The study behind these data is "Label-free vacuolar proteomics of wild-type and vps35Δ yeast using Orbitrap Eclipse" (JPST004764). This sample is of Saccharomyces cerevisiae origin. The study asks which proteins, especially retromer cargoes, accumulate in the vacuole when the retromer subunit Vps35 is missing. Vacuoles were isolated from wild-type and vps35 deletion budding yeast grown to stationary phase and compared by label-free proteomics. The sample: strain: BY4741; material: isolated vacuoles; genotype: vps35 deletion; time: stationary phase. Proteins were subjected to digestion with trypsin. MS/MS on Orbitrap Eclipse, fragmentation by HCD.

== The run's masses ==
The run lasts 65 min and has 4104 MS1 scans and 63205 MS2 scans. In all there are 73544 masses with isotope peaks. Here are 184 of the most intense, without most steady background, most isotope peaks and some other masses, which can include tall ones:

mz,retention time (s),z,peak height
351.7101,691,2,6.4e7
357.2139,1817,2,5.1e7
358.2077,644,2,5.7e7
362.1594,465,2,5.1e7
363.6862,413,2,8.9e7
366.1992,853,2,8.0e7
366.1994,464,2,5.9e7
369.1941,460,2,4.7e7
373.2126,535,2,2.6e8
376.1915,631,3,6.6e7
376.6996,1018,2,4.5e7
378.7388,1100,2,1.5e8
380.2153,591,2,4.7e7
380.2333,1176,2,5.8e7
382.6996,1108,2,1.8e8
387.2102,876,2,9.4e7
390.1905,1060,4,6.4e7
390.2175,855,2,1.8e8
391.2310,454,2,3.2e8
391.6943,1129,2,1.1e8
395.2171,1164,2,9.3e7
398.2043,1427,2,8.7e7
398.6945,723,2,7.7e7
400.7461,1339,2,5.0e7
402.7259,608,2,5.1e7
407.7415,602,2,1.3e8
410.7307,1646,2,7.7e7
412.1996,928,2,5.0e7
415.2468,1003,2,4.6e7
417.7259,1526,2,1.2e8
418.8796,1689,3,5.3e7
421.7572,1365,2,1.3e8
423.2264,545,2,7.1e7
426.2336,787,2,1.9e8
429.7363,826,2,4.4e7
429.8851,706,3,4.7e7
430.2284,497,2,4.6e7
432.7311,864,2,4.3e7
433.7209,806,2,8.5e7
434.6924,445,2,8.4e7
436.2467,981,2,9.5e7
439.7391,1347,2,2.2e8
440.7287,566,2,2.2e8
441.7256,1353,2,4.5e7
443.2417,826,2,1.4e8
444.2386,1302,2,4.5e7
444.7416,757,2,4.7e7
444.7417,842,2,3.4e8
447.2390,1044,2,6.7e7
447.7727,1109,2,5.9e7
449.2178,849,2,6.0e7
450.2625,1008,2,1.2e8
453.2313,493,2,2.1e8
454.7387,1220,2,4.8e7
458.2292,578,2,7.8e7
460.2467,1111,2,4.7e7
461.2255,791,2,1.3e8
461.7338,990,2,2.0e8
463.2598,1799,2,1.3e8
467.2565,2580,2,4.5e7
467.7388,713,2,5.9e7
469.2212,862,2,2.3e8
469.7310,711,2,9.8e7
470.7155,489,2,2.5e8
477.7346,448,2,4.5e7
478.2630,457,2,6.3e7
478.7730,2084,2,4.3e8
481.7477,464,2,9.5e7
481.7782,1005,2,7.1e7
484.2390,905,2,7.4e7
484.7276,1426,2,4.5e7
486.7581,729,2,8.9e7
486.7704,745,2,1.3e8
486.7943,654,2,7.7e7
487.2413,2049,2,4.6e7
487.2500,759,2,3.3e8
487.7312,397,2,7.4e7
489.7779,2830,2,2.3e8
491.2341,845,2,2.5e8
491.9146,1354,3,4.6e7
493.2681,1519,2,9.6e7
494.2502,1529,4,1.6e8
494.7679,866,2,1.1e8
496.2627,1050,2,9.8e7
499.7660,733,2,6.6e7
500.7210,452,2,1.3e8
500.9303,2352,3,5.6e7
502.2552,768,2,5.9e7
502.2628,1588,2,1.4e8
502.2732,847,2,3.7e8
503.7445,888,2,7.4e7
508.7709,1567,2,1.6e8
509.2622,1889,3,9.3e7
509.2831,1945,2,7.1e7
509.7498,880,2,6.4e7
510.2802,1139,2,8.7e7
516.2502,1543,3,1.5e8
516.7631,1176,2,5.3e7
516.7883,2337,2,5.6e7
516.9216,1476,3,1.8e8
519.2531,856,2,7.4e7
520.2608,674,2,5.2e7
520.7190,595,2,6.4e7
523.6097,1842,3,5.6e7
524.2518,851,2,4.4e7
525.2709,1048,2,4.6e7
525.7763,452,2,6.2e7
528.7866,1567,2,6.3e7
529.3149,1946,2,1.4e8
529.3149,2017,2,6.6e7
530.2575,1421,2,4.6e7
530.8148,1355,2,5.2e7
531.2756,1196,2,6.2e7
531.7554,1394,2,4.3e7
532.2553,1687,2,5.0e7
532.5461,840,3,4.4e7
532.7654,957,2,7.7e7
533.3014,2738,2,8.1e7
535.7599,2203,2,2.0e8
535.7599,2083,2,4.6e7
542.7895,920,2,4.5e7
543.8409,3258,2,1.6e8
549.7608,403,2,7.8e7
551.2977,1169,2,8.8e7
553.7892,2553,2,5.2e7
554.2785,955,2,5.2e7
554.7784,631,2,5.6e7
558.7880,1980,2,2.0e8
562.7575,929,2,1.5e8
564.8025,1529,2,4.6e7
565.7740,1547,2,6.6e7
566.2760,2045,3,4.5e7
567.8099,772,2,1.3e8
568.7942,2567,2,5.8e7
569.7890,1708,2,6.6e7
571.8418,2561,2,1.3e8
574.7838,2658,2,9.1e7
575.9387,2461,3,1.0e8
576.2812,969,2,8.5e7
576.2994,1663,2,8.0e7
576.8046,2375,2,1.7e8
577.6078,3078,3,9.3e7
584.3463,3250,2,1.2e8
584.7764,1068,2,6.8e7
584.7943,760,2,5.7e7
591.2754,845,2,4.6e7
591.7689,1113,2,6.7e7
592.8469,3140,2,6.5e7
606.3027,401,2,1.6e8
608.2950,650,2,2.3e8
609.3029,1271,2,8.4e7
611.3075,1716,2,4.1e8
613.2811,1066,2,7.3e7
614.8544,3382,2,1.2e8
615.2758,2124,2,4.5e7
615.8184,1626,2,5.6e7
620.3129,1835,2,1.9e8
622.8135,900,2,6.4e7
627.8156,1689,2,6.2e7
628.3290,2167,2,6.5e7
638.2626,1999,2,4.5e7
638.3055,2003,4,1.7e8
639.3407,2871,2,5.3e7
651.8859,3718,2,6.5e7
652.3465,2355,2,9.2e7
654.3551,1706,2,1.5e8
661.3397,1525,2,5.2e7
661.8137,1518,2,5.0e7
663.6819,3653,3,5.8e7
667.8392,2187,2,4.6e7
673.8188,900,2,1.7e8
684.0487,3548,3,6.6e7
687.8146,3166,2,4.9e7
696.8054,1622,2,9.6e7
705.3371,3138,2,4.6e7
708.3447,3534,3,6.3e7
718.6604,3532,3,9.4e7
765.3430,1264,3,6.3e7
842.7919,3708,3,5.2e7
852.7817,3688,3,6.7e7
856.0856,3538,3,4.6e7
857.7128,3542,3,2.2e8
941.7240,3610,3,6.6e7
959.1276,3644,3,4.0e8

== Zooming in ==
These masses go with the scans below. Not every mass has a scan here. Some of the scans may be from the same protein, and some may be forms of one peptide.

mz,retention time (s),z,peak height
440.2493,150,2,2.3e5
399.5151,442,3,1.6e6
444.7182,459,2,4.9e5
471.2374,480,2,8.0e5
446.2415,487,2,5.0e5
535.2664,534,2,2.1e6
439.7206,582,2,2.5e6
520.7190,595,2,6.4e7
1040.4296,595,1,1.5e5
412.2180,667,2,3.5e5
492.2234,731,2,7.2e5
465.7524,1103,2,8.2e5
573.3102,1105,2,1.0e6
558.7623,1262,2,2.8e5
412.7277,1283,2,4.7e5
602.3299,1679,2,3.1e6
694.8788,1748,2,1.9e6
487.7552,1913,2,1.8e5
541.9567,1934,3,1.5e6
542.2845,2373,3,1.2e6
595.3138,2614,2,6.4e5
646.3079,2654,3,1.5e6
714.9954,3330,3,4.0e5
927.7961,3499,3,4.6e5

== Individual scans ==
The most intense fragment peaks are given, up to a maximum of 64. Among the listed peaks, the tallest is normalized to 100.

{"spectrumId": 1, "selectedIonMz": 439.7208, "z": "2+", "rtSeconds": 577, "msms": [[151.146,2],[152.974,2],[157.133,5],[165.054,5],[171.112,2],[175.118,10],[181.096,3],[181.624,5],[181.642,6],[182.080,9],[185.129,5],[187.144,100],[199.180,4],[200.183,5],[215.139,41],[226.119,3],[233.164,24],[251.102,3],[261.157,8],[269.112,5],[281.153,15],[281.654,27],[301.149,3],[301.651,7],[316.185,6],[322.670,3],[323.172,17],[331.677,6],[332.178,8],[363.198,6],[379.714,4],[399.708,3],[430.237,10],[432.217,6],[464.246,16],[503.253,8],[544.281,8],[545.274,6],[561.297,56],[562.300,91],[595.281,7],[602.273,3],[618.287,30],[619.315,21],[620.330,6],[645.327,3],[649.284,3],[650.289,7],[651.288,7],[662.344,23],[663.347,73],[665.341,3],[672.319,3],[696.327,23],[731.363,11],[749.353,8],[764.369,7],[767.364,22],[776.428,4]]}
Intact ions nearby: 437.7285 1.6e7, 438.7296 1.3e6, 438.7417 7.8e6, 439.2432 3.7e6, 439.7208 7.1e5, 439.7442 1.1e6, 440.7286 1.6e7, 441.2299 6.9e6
Leading candidate: FLDNQNK
Match confidence: probable
Peak labels: y4+ (503.25), y6+ (731.36), b2+ (261.16), b5+ (618.29), a2+ (233.16)
Apparently also in the isolation window: TLTPTSTR/2 at m/z 438.74, with y1+ (175.12), b2+ (215.14), b3+ (316.19), y3+ (363.20), y4+ (464.25), y5+ (561.30), y6+ (662.34)

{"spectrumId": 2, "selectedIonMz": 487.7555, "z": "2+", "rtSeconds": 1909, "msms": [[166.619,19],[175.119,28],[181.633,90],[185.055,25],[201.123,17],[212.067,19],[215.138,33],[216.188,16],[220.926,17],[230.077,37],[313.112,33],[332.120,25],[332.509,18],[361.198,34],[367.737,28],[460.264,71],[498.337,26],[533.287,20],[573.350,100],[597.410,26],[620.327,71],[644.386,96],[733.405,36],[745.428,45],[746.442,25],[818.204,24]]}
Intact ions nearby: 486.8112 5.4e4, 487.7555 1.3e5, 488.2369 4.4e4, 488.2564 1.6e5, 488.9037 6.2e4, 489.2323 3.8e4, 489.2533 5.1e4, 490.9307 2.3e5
Leading candidate: DNTAIVWR
Match confidence: confident
Peak labels: y1+ (175.12), y2+ (361.20), y3+ (460.26), y4+ (573.35), y5+ (644.39), y6+ (745.43), b2+ (230.08), b2-H2O+ (212.07), b3-H2O+ (313.11)

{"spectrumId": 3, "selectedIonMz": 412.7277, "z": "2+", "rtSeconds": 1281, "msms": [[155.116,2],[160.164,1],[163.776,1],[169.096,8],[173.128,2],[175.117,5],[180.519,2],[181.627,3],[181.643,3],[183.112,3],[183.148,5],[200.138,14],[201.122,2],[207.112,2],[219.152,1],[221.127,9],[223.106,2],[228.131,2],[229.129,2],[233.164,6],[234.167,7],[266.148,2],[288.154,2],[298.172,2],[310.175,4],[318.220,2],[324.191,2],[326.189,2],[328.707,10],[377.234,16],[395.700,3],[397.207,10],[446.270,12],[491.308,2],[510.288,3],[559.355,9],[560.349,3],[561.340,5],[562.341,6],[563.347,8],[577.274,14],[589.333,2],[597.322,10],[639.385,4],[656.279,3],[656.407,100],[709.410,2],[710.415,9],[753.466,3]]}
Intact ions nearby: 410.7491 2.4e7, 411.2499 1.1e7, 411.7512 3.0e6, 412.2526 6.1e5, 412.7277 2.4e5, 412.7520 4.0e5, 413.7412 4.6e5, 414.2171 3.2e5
Leading candidate: NLSISYK
Match confidence: confident
Peak labels: y2+ (310.18), y3+ (397.21), y4+ (510.29), y5+ (597.32), y6+ (710.42), b2+ (228.13), a2+ (200.14)
Apparently also in the isolation window: APPISIAR/2 at m/z 412.75, with b2+ (169.10), y1+ (175.12), b3+ (266.15), y4+ (446.27), y5+ (559.36), y6+ (656.41)

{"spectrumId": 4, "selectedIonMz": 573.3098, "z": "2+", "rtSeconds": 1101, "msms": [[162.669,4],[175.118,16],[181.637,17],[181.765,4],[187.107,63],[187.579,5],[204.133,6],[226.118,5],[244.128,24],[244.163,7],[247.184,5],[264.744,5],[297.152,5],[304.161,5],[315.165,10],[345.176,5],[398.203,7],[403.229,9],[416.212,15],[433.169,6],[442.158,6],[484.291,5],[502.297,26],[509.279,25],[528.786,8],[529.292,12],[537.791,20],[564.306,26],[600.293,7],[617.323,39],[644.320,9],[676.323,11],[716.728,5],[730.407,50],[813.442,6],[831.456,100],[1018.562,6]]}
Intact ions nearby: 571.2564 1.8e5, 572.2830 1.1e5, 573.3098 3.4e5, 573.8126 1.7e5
Leading candidate: AGK[Carboxymethyl]TLDVVER
Match confidence: likely
Peak labels: y1+ (175.12), y2+ (304.16), y3+ (403.23), y4+ (502.30), y5+ (617.32), y6+ (730.41), y7+ (831.46), y8++ (509.28), y9++ (537.79), b3+ (315.17), b4+ (416.21), b5+ (529.29), b6+ (644.32), y5-NH3+ (600.29), y7-H2O+ (813.44), y9-H2O++ (528.79), b3-H2O+ (297.15), b4-H2O+ (398.20), prec-H2O++ (564.31), int GK[Carboxymethyl] (244.13), int GK[Carboxymethyl]T (345.18)

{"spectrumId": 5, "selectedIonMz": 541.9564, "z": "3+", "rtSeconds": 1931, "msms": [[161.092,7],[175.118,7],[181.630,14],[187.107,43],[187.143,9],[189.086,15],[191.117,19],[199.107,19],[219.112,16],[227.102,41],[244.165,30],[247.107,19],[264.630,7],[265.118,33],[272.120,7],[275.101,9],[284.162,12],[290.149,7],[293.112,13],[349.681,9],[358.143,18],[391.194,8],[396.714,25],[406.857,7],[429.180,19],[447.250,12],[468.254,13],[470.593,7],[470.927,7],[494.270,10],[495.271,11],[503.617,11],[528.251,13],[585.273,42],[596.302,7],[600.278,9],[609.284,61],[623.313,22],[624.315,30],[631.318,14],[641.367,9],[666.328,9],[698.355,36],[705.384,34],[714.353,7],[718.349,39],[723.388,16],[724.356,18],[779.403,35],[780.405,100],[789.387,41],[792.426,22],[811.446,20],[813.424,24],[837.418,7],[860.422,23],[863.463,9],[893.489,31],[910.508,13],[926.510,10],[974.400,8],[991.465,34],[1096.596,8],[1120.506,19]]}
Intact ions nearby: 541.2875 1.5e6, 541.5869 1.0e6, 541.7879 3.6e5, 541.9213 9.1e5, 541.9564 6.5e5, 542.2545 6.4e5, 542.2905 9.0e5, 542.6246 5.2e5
Leading candidate: DVGAK[Carbamidomethyl]WVILGHSER
Match confidence: likely
Peak labels: y1+ (175.12), y3+ (391.19), y4+ (528.25), y4++ (264.63), y5+ (585.27), y6+ (698.36), y6++ (349.68), y7+ (811.45), y8+ (910.51), y12++ (705.38), y12+++ (470.59), y13+++ (503.62), b3+ (272.12), b6+ (714.35), b7+ (813.42), b8+ (926.51), b10+ (1096.60), y8-NH3+ (893.49), y8-NH3++ (447.25), a2+ (187.11), y12+++ 13C (470.93)

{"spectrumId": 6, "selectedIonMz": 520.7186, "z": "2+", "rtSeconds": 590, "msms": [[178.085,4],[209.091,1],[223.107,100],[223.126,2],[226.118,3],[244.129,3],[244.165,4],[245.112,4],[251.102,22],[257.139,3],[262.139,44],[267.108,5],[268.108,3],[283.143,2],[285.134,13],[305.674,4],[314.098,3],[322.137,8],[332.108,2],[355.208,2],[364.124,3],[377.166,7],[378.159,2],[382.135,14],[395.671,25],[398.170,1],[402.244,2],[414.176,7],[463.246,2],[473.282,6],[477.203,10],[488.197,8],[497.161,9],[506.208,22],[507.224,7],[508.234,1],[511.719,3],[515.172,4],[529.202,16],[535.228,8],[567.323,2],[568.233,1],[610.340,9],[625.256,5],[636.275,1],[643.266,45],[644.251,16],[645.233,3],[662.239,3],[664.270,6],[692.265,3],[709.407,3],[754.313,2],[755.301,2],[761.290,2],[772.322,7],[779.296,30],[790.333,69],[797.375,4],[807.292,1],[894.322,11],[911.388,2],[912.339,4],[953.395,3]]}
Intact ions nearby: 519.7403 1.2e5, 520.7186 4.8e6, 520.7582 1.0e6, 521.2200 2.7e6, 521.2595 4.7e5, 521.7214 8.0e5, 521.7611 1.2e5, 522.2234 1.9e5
Leading candidate: SYFHEDDK
Match confidence: confident
Peak labels: y2+ (262.14), y3+ (377.17), y4+ (506.21), y5+ (643.27), y5++ (322.14), y6+ (790.33), y6++ (395.67), y7+ (953.40), y7++ (477.20), b2+ (251.10), b3+ (398.17), b4+ (535.23), b5+ (664.27), b6+ (779.30), b7+ (894.32), y2-H2O+ (244.13), y2-NH3+ (245.11), y4-H2O+ (488.20), y5-H2O+ (625.26), y6-H2O+ (772.32), b6-H2O+ (761.29), a2+ (223.11), a5+ (636.28), int FH-CO (257.14), int HE (267.11), int FH (285.13), int HED-H2O (364.12), int HED (382.14), int FHE (414.18), int HEDD (497.16), int FHED (529.20)
Apparently also in the isolation window: DSEVHALNR/2 at m/z 520.76, with b3+ (332.11), y3+ (402.24), y4+ (473.28), b5+ (568.23), y5+ (610.34), y6+ (709.41)

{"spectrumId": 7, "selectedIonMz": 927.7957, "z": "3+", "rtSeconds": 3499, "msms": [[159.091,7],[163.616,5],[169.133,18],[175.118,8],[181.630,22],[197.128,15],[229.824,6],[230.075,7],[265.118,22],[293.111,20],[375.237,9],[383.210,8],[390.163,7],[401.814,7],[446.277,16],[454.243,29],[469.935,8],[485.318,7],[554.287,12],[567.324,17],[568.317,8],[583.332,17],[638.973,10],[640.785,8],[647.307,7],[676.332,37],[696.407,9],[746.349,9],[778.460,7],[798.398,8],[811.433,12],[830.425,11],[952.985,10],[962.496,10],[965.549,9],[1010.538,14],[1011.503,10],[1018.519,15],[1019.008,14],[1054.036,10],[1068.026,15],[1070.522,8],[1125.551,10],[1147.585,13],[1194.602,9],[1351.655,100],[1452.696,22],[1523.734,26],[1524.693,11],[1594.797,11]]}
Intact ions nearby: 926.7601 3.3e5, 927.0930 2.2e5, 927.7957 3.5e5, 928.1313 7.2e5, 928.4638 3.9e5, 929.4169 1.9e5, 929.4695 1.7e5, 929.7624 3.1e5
Leading candidate: YEPVWAIGTGLAATPEDAQDIHASIR
Match confidence: confident
Peak labels: y1+ (175.12), y3+ (375.24), y4+ (446.28), y5+ (583.33), y6+ (696.41), y7+ (811.43), y9+ (1010.54), y10+ (1125.55), y12+ (1351.66), y12++ (676.33), y13+ (1452.70), y14+ (1523.73), y15+ (1594.80), y20++ (1018.52), y21++ (1054.04), y24+++ (830.43), b2+ (293.11), b3+ (390.16), b6+ (746.35), y10-H2O++ (554.29), y19-H2O++ (952.99), a2+ (265.12), int PV-CO (169.13), int PV (197.13), int PVWA (454.24), int PVWAI (567.32), W immonium (159.09)

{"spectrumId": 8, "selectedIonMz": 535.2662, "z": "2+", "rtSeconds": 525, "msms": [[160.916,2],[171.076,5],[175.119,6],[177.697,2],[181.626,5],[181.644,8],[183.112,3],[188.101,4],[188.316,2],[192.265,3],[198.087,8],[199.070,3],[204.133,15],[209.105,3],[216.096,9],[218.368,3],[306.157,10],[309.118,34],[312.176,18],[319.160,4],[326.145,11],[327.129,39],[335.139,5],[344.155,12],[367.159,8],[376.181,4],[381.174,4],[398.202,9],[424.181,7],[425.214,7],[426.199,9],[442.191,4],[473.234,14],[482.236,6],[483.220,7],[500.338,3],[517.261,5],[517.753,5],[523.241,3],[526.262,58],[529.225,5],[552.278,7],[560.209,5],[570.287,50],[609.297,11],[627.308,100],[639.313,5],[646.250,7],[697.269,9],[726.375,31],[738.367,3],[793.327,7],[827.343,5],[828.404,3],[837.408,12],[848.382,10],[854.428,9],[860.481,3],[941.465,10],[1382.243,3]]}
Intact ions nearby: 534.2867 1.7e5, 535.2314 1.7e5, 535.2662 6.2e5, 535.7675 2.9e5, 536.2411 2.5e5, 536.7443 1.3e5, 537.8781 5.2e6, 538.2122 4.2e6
Leading candidate: QSQVGPPGDGK
Match confidence: confident
Peak labels: y2+ (204.13), y3+ (319.16), y4+ (376.18), y5+ (473.23), y6+ (570.29), y7+ (627.31), y8+ (726.38), y9+ (854.43), y10+ (941.47), b2+ (216.10), b3+ (344.16), y6-H2O+ (552.28), y7-H2O+ (609.30), y9-NH3+ (837.41), b2-H2O+ (198.09), b2-NH3+ (199.07), b3-H2O+ (326.15), b3-NH3+ (327.13), b4-H2O+ (425.21), b4-NH3+ (426.20), b5-H2O+ (482.24), b5-NH3+ (483.22), b9-H2O+ (848.38), a2+ (188.10), prec-H2O++ (526.26), int PPGD (367.16), int PPGDG (424.18)

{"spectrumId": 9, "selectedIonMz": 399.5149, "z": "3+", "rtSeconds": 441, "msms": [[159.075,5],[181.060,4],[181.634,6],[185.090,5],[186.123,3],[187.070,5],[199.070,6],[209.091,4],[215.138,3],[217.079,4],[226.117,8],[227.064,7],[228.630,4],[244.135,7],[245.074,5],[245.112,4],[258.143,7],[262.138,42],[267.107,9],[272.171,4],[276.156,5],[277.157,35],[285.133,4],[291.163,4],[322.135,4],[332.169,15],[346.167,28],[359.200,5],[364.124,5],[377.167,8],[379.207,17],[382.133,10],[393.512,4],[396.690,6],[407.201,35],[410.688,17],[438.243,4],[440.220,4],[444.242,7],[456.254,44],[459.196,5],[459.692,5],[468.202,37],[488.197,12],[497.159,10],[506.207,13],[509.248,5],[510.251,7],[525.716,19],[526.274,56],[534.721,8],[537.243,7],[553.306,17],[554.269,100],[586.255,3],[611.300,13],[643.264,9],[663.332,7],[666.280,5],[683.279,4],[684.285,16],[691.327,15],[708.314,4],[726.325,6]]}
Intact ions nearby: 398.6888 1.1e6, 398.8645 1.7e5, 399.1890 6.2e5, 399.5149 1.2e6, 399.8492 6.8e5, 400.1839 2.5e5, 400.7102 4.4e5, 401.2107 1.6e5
Compared with scan 6, the neutral mass is about 156.10 Da heavier. Shared peaks include scan 6's y2+, y3+, y4+, y5+ and y5++. Shifted by that mass: that scan's b2+ to 407.20 (b3+ here), b3+ to 554.27 (b4+ here), b4+ to 691.33 (b5+ here).
Leading candidate: RSYFHEDDK
Match confidence: confident
Peak labels: y2+ (262.14), y3+ (377.17), y4+ (506.21), y5+ (643.26), y5++ (322.14), b3+ (407.20), b4+ (554.27), b5+ (691.33), b5++ (346.17), b6++ (410.69), b7++ (468.20), b8++ (525.72), y2-NH3+ (245.11), y4-H2O+ (488.20), b4-NH3+ (537.24), b7-H2O++ (459.20), b7-NH3++ (459.69), a3+ (379.21), a4+ (526.27), a5+ (663.33), prec-H2O+++ (393.51), int ED-CO (217.08), int ED-H2O (227.06), int ED (245.07), int HE (267.11), int FH (285.13), int HED-H2O (364.12), int HED (382.13), int HEDD (497.16)

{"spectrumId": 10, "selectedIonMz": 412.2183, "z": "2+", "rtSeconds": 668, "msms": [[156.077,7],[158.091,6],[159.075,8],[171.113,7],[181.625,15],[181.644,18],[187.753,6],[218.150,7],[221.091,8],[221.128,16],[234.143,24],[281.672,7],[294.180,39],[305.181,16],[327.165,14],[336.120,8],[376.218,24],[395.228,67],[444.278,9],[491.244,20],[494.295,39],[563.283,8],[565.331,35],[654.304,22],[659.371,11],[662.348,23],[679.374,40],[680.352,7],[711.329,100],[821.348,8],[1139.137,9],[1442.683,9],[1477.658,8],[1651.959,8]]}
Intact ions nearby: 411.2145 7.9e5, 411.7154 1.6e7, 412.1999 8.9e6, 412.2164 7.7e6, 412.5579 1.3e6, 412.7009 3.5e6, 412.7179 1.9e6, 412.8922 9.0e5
Leading candidate: GSNAVTFK
Match confidence: confident
Peak labels: y2+ (294.18), y3+ (395.23), y4+ (494.30), y5+ (565.33), y6+ (679.37), y6-NH3+ (662.35)

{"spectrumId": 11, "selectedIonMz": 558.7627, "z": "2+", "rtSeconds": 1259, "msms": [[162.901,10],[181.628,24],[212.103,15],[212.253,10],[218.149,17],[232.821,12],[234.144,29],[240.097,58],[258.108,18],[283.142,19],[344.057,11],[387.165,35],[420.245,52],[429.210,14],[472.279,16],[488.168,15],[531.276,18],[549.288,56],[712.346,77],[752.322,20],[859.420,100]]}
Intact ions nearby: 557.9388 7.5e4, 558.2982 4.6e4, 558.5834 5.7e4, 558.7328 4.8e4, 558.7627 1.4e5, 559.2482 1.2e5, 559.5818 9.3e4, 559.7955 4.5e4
Leading candidate: EQFYESVSK
Match confidence: confident
Peak labels: y2+ (234.14), y4+ (420.25), y5+ (549.29), y6+ (712.35), y7+ (859.42), b2+ (258.11), y5-H2O+ (531.28), b2-H2O+ (240.10), b3-H2O+ (387.17)

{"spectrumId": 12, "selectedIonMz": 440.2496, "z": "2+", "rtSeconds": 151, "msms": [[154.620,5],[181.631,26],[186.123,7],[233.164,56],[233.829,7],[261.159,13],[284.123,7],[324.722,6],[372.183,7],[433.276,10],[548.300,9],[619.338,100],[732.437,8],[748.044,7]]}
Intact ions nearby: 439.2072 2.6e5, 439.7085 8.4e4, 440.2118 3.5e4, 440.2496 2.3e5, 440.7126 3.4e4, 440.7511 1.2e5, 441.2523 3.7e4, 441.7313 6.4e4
Leading candidate: FIADK[Carbamidomethyl]TK
Match confidence: likely
Alternatives: FIADKTK[Carbamidomethyl] (unlikely)
The peaks do not settle the modification site.
Peak labels for the first candidate: y3+ (433.28), y4+ (548.30), y5+ (619.34), y6+ (732.44), b2+ (261.16), a2+ (233.16)

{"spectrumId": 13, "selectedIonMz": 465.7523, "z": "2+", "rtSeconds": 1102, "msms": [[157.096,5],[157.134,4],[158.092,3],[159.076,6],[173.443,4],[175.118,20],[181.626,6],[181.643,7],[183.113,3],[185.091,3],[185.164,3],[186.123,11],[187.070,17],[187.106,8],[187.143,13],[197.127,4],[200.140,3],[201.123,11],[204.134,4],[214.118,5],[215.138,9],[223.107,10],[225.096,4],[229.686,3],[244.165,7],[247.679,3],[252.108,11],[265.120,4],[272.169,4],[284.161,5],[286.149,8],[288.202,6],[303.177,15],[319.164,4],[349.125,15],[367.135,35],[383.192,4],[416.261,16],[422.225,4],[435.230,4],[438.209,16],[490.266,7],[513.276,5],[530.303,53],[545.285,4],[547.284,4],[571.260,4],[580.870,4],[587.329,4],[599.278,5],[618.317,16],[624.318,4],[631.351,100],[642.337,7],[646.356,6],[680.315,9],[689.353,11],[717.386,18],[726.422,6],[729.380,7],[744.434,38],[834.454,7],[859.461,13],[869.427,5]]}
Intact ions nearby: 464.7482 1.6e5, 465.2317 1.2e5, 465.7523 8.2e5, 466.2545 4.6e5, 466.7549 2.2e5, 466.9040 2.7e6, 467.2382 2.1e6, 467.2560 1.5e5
Leading candidate: ADLTNLQR
Match confidence: confident
Peak labels: y1+ (175.12), y2+ (303.18), y3+ (416.26), y4+ (530.30), y5+ (631.35), y6+ (744.43), y7+ (859.46), b2+ (187.07), y1-NH3+ (158.09), y2-NH3+ (286.15), y4-NH3+ (513.28), y6-H2O+ (726.42), b4-H2O+ (383.19), a2+ (159.08), int LT-CO (187.14), int LT-H2O (197.13), int LT (215.14)

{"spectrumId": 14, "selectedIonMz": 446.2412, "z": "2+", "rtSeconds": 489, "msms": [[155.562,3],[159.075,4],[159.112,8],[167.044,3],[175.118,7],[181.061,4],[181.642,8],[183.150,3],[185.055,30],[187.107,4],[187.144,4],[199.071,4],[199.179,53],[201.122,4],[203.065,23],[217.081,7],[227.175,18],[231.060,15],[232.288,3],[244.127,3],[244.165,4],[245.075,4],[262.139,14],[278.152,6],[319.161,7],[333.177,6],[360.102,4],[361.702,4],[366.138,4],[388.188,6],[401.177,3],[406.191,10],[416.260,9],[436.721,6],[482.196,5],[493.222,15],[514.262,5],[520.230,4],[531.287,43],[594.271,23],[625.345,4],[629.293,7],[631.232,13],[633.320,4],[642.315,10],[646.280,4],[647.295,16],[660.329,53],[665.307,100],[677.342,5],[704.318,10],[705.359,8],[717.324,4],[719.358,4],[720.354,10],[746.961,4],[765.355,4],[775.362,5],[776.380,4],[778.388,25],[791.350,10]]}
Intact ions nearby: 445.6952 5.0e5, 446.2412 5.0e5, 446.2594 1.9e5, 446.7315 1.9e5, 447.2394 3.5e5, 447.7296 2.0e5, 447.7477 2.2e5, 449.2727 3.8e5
Leading candidate: LLATSSGDK
Match confidence: confident
Peak labels: y2+ (262.14), y3+ (319.16), y4+ (406.19), y5+ (493.22), y6+ (594.27), y7+ (665.31), y8+ (778.39), b2+ (227.18), y2-H2O+ (244.13), y7-H2O+ (647.30), a2+ (199.18)

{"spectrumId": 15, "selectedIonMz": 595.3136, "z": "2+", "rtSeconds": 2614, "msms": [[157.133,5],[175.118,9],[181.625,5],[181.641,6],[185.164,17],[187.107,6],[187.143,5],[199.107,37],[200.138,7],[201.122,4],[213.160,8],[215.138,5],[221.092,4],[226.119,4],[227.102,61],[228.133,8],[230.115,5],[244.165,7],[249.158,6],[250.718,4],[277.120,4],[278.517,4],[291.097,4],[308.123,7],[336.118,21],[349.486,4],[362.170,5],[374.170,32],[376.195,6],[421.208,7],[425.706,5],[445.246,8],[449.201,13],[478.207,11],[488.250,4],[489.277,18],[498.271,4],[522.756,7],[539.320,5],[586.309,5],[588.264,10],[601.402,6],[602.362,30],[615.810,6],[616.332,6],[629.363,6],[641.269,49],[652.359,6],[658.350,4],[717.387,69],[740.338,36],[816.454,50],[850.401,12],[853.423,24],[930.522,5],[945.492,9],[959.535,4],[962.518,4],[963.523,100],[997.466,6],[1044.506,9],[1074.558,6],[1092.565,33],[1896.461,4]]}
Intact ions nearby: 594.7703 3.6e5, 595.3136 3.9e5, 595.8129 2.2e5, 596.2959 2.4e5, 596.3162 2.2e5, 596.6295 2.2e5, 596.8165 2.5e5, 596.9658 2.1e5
Leading candidate: PEFVDIINSR
Match confidence: confident
Peak labels: y1+ (175.12), y3+ (376.20), y4+ (489.28), y5+ (602.36), y6+ (717.39), y7+ (816.45), y8+ (963.52), y9+ (1092.57), b2+ (227.10), b3+ (374.17), b5+ (588.26), y9-H2O+ (1074.56), a2+ (199.11), prec-H2O++ (586.31), int IN-CO (200.14), int IN (228.13), int EF (277.12), int FVD (362.17)

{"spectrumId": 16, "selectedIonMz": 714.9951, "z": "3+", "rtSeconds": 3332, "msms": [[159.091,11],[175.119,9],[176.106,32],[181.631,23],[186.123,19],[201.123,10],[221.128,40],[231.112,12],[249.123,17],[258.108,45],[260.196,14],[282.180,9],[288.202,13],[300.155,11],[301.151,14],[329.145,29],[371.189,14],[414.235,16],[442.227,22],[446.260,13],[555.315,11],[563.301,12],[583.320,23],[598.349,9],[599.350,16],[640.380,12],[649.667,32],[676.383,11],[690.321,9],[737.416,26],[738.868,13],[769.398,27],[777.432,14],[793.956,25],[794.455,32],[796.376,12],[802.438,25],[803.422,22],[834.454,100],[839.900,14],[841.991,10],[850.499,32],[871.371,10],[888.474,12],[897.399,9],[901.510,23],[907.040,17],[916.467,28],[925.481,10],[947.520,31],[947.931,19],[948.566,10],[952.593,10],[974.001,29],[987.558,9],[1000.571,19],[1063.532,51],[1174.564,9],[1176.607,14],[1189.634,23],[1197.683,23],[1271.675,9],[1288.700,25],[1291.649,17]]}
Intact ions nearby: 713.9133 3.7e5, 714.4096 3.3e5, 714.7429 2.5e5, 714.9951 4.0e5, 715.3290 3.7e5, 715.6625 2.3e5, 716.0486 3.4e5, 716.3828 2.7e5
Leading candidate: FTTDSDGQDIFFWHGELK
Match confidence: confident
Peak labels: y2+ (260.20), y4+ (446.26), y5+ (583.32), y6+ (769.40), y7+ (916.47), y8+ (1063.53), y9+ (1176.61), y10+ (1291.65), y12++ (738.87), y13++ (796.38), y14++ (839.90), y15++ (897.40), y16++ (947.93), b2+ (249.12), b2-H2O+ (231.11), a2+ (221.13), int GEL (300.16), W immonium (159.09)

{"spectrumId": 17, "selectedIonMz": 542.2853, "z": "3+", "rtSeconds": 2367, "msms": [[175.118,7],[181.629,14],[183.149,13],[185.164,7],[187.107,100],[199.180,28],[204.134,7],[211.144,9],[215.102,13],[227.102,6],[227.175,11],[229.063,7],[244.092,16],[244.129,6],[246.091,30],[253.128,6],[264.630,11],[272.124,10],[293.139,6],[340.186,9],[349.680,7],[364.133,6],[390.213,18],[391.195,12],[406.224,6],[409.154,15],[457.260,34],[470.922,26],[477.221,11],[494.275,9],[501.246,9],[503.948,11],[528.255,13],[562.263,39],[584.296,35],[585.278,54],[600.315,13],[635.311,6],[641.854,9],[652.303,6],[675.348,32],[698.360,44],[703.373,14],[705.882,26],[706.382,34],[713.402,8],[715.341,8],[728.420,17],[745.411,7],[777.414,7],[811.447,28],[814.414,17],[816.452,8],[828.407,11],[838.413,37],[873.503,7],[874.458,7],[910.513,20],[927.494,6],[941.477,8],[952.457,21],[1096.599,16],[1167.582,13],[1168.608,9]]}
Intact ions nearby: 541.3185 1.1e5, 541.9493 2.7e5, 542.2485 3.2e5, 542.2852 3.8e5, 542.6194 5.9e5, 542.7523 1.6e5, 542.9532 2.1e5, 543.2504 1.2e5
Leading candidate: DVGAK[Carboxymethyl]WVILGHSER
Match confidence: likely
Peak labels: y1+ (175.12), y3+ (391.20), y4+ (528.26), y4++ (264.63), y5+ (585.28), y5++ (293.14), y6+ (698.36), y6++ (349.68), y7+ (811.45), y7++ (406.22), y8+ (910.51), y9+ (1096.60), y10++ (641.85), y12++ (705.88), y12+++ (470.92), y13+++ (503.95), b2+ (215.10), b3+ (272.12), b6+ (715.34), b7+ (814.41), b8+ (927.49), a2+ (187.11), a3+ (244.13), int GAK[Carboxymethyl]W (501.25), y12++ 13C (706.38)

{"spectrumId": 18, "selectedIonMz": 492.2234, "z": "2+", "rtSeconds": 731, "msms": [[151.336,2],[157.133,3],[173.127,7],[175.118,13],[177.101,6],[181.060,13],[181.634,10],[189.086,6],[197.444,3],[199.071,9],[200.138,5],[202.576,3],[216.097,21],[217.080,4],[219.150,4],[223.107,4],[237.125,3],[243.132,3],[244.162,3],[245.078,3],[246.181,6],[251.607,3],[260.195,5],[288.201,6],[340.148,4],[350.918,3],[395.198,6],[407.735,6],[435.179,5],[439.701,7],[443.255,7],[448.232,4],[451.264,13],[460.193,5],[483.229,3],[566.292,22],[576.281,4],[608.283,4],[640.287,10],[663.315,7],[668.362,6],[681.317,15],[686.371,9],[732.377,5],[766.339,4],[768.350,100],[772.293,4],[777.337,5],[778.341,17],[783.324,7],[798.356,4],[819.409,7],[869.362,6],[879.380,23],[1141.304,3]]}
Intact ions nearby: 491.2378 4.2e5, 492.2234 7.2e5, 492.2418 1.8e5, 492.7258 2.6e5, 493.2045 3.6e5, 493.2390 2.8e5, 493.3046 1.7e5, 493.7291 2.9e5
Leading candidate: SQSDDYIR
Match confidence: confident
Peak labels: y1+ (175.12), y2+ (288.20), y3+ (451.26), y4+ (566.29), y5+ (681.32), y6+ (768.35), b2+ (216.10), y7-NH3+ (879.38), y7-H2O++ (439.70), b2-NH3+ (199.07)

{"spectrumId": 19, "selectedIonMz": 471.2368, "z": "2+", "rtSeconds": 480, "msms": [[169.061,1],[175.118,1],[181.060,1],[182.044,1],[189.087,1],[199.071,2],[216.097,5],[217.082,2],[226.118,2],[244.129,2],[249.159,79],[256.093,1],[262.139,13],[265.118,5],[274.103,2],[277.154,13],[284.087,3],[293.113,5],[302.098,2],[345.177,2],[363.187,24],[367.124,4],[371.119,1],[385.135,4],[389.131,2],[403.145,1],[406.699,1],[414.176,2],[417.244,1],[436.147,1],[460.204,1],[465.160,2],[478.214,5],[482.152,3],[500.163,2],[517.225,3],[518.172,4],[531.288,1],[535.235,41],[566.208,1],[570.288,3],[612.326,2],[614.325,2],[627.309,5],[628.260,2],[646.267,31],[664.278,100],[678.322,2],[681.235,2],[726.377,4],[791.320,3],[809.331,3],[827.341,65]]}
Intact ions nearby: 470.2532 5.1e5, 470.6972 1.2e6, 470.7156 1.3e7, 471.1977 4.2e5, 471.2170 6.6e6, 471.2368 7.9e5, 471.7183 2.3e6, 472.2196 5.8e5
Leading candidate: SQVGPPGDGK
Match confidence: possible
Peak labels: y6+ (570.29), y7+ (627.31), y8+ (726.38), b2+ (216.10), b2-NH3+ (199.07)

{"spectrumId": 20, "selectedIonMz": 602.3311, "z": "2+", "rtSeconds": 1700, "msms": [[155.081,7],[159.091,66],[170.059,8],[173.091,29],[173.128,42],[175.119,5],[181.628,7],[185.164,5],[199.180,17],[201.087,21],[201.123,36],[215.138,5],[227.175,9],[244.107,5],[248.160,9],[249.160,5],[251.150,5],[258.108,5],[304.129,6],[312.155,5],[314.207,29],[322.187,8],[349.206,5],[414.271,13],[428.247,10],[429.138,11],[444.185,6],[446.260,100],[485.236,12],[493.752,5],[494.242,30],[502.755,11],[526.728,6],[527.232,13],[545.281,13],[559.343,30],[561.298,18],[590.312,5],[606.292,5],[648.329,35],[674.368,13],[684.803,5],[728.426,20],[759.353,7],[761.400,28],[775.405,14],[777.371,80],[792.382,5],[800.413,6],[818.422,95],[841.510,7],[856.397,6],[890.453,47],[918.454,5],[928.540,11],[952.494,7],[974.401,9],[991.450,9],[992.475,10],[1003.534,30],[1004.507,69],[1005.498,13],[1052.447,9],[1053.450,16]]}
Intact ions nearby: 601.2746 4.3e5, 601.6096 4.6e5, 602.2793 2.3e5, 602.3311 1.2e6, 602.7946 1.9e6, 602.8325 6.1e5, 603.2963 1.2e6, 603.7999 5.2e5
Leading candidate: SILIESPSTTR
Match confidence: confident
Peak labels: y1+ (175.12), y5+ (561.30), y6+ (648.33), y7+ (777.37), y8+ (890.45), y9+ (1003.53), b2+ (201.12), b3+ (314.21), a2+ (173.13)
Apparently also in the isolation window: SSTSLSNLPAVK/2 at m/z 602.33, with y4+ (414.27), y7+ (728.43), y8+ (841.51), y9+ (928.54)

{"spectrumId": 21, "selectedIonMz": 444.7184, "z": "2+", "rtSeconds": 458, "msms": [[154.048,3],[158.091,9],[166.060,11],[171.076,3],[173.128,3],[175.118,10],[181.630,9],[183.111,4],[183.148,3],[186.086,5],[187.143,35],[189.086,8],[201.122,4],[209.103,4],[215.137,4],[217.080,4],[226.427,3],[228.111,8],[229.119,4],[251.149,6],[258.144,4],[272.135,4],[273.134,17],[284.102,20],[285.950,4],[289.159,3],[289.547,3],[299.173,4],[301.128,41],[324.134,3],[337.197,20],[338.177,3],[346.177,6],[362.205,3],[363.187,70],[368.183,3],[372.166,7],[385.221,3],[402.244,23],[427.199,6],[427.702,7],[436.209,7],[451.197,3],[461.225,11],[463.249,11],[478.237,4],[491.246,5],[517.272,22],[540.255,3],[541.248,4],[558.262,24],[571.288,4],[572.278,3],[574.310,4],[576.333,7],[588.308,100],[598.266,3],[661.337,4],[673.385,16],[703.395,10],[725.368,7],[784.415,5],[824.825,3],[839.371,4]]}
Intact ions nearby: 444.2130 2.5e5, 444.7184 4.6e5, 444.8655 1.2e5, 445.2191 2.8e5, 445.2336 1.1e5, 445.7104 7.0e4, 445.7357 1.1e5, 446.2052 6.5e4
Leading candidate: YHADLNR
Match confidence: confident
Peak labels: y1+ (175.12), y2+ (289.16), y3+ (402.24), y4+ (517.27), y5+ (588.31), y6+ (725.37), y6++ (363.19), b2+ (301.13), b3+ (372.17), y1-NH3+ (158.09), y2-NH3+ (272.14), y3-NH3+ (385.22), y5-NH3+ (571.29), a2+ (273.13), prec-NH3++ (436.21), int DL-CO (201.12), int HA (209.10), int DL (229.12)

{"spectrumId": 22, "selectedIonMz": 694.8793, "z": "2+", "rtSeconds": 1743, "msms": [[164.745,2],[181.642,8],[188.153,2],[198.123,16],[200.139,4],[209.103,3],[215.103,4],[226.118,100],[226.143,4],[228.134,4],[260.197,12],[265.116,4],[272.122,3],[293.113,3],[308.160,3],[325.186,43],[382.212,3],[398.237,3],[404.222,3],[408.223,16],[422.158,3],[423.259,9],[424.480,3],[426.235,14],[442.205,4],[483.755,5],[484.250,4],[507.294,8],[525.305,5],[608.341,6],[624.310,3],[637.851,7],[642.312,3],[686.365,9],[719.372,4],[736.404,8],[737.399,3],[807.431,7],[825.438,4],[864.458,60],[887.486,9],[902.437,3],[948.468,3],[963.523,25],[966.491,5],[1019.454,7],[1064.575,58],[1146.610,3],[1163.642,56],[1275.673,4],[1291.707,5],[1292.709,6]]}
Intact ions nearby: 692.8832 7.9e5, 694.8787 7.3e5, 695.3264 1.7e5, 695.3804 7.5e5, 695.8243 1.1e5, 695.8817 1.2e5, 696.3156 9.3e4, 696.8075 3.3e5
Leading candidate: PQVTVGAQNAYLK
Match confidence: confident
Peak labels: y2+ (260.20), y3+ (423.26), y5+ (608.34), y6+ (736.40), y7+ (807.43), y7++ (404.22), y8+ (864.46), y9+ (963.52), y10+ (1064.58), y11+ (1163.64), y12+ (1291.71), b2+ (226.12), b3+ (325.19), b4+ (426.24), b5+ (525.31), b10+ (966.49), y6-NH3+ (719.37), y11-NH3+ (1146.61), b3-NH3+ (308.16), b4-H2O+ (408.22), b5-H2O+ (507.29), a2+ (198.12), a4+ (398.24), prec-NH3++ (686.37), int QV-CO (200.14), int QV (228.13), y12+ 13C (1292.71)

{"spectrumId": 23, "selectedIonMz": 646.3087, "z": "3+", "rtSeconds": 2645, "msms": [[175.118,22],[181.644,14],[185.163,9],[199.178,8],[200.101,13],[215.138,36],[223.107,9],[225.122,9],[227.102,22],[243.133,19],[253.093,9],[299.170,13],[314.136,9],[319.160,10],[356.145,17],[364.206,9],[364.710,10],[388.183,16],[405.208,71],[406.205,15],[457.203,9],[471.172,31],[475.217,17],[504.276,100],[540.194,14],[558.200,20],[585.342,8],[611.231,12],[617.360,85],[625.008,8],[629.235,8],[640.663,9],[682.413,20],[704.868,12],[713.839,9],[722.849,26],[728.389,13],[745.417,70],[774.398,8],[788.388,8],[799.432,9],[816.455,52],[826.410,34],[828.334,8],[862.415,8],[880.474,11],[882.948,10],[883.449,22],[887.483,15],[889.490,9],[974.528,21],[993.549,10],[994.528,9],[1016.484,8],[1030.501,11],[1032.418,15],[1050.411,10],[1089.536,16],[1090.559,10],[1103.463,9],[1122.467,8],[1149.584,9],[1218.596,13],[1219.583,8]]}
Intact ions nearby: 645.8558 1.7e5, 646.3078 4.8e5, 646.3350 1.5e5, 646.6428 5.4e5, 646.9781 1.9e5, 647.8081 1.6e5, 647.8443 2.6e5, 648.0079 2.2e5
Leading candidate: ELYSPEEDSAAQLVTER
Match confidence: confident
Peak labels: y1+ (175.12), y3+ (405.21), y4+ (504.28), y5+ (617.36), y6+ (745.42), y7+ (816.46), y8+ (887.48), y9+ (974.53), y11+ (1218.60), y13++ (722.85), b2+ (243.13), b9+ (1050.41), y6-NH3+ (728.39), y6-H2O++ (364.21), y7-NH3+ (799.43), y13-H2O++ (713.84), b2-H2O+ (225.12), b3-H2O+ (388.18), b4-H2O+ (475.22), b9-H2O+ (1032.42), b10-H2O+ (1103.46), a2+ (215.14), int AQ (200.10), int PE (227.10), int SPE (314.14), int PEE (356.15), int PEED (471.17), int PEEDS (558.20), int PEEDSA (629.24)

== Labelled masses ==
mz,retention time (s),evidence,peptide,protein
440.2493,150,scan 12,FIADK[Carbamidomethyl]TK (uncertain),"TPI1, if the peptide is right"
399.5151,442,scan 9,RSYFHEDDK,TPI1
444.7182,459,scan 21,YHADLNR,FMP10
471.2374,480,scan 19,SQVGPPGDGK (only a guess),"YPQ2, if the peptide is right"
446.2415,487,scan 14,LLATSSGDK,UTP13
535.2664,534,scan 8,QSQVGPPGDGK,YPQ2
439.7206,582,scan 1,FLDNQNK,YPQ2 (or a close relative)
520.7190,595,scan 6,SYFHEDDK,TPI1
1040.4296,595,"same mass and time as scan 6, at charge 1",SYFHEDDK,TPI1
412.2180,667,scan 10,GSNAVTFK,TPI1
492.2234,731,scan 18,SQSDDYIR,TFC3
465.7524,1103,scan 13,ADLTNLQR,COY1
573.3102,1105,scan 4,AGK[Carboxymethyl]TLDVVER (uncertain),"TPI1, if the peptide is right"
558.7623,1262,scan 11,EQFYESVSK,TFC3
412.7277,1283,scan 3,NLSISYK,FMP10
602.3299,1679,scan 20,SILIESPSTTR,TFC3
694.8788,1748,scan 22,PQVTVGAQNAYLK,TPI1
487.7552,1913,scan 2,DNTAIVWR,UTP13
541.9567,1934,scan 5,DVGAK[Carbamidomethyl]WVILGHSER (uncertain),"TPI1, if the peptide is right"
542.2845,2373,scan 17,DVGAK[Carboxymethyl]WVILGHSER (uncertain),"TPI1, if the peptide is right"
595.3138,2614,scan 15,PEFVDIINSR,TPI1
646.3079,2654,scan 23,ELYSPEEDSAAQLVTER,YPQ2
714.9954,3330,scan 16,FTTDSDGQDIFFWHGELK,TFC3
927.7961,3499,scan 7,YEPVWAIGTGLAATPEDAQDIHASIR,TPI1

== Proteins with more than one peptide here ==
- Scans 1, 8 and 23: 3 peptides of Vacuolar arginine/histidine antiporter YPQ2 (YPQ2, Q06328). These scans cover residues 170-180, 241-247 and 291-307 of its 317 residues. 1 of the peptides could also come from a close relative. Scan 19 may belong here too.
- Scans 2 and 14: 2 peptides of U3 small nucleolar RNA-associated protein 13 (UTP13, Q05946). These scans cover residues 409-416 and 547-555 of its 817 residues.
- Scans 3 and 21: 2 peptides of Uncharacterized mitochondrial membrane protein FMP10 (FMP10, P40098). These scans cover residues 73-79 and 182-188 of its 244 residues.
- Scans 6, 7, 9, 10, 15 and 22: 6 peptides of Triosephosphate isomerase (TPI1, P00942). These scans cover residues 57-69, 99-107, 164-189, 214-221 and 238-247 of its 248 residues. Scans 4, 5, 12 and 17 may belong here too.
- Scans 11, 16, 18 and 20: 4 peptides of Transcription factor tau 138 kDa subunit (TFC3, P34111). These scans cover residues 455-472, 574-582, 901-908 and 913-923 of its 1160 residues.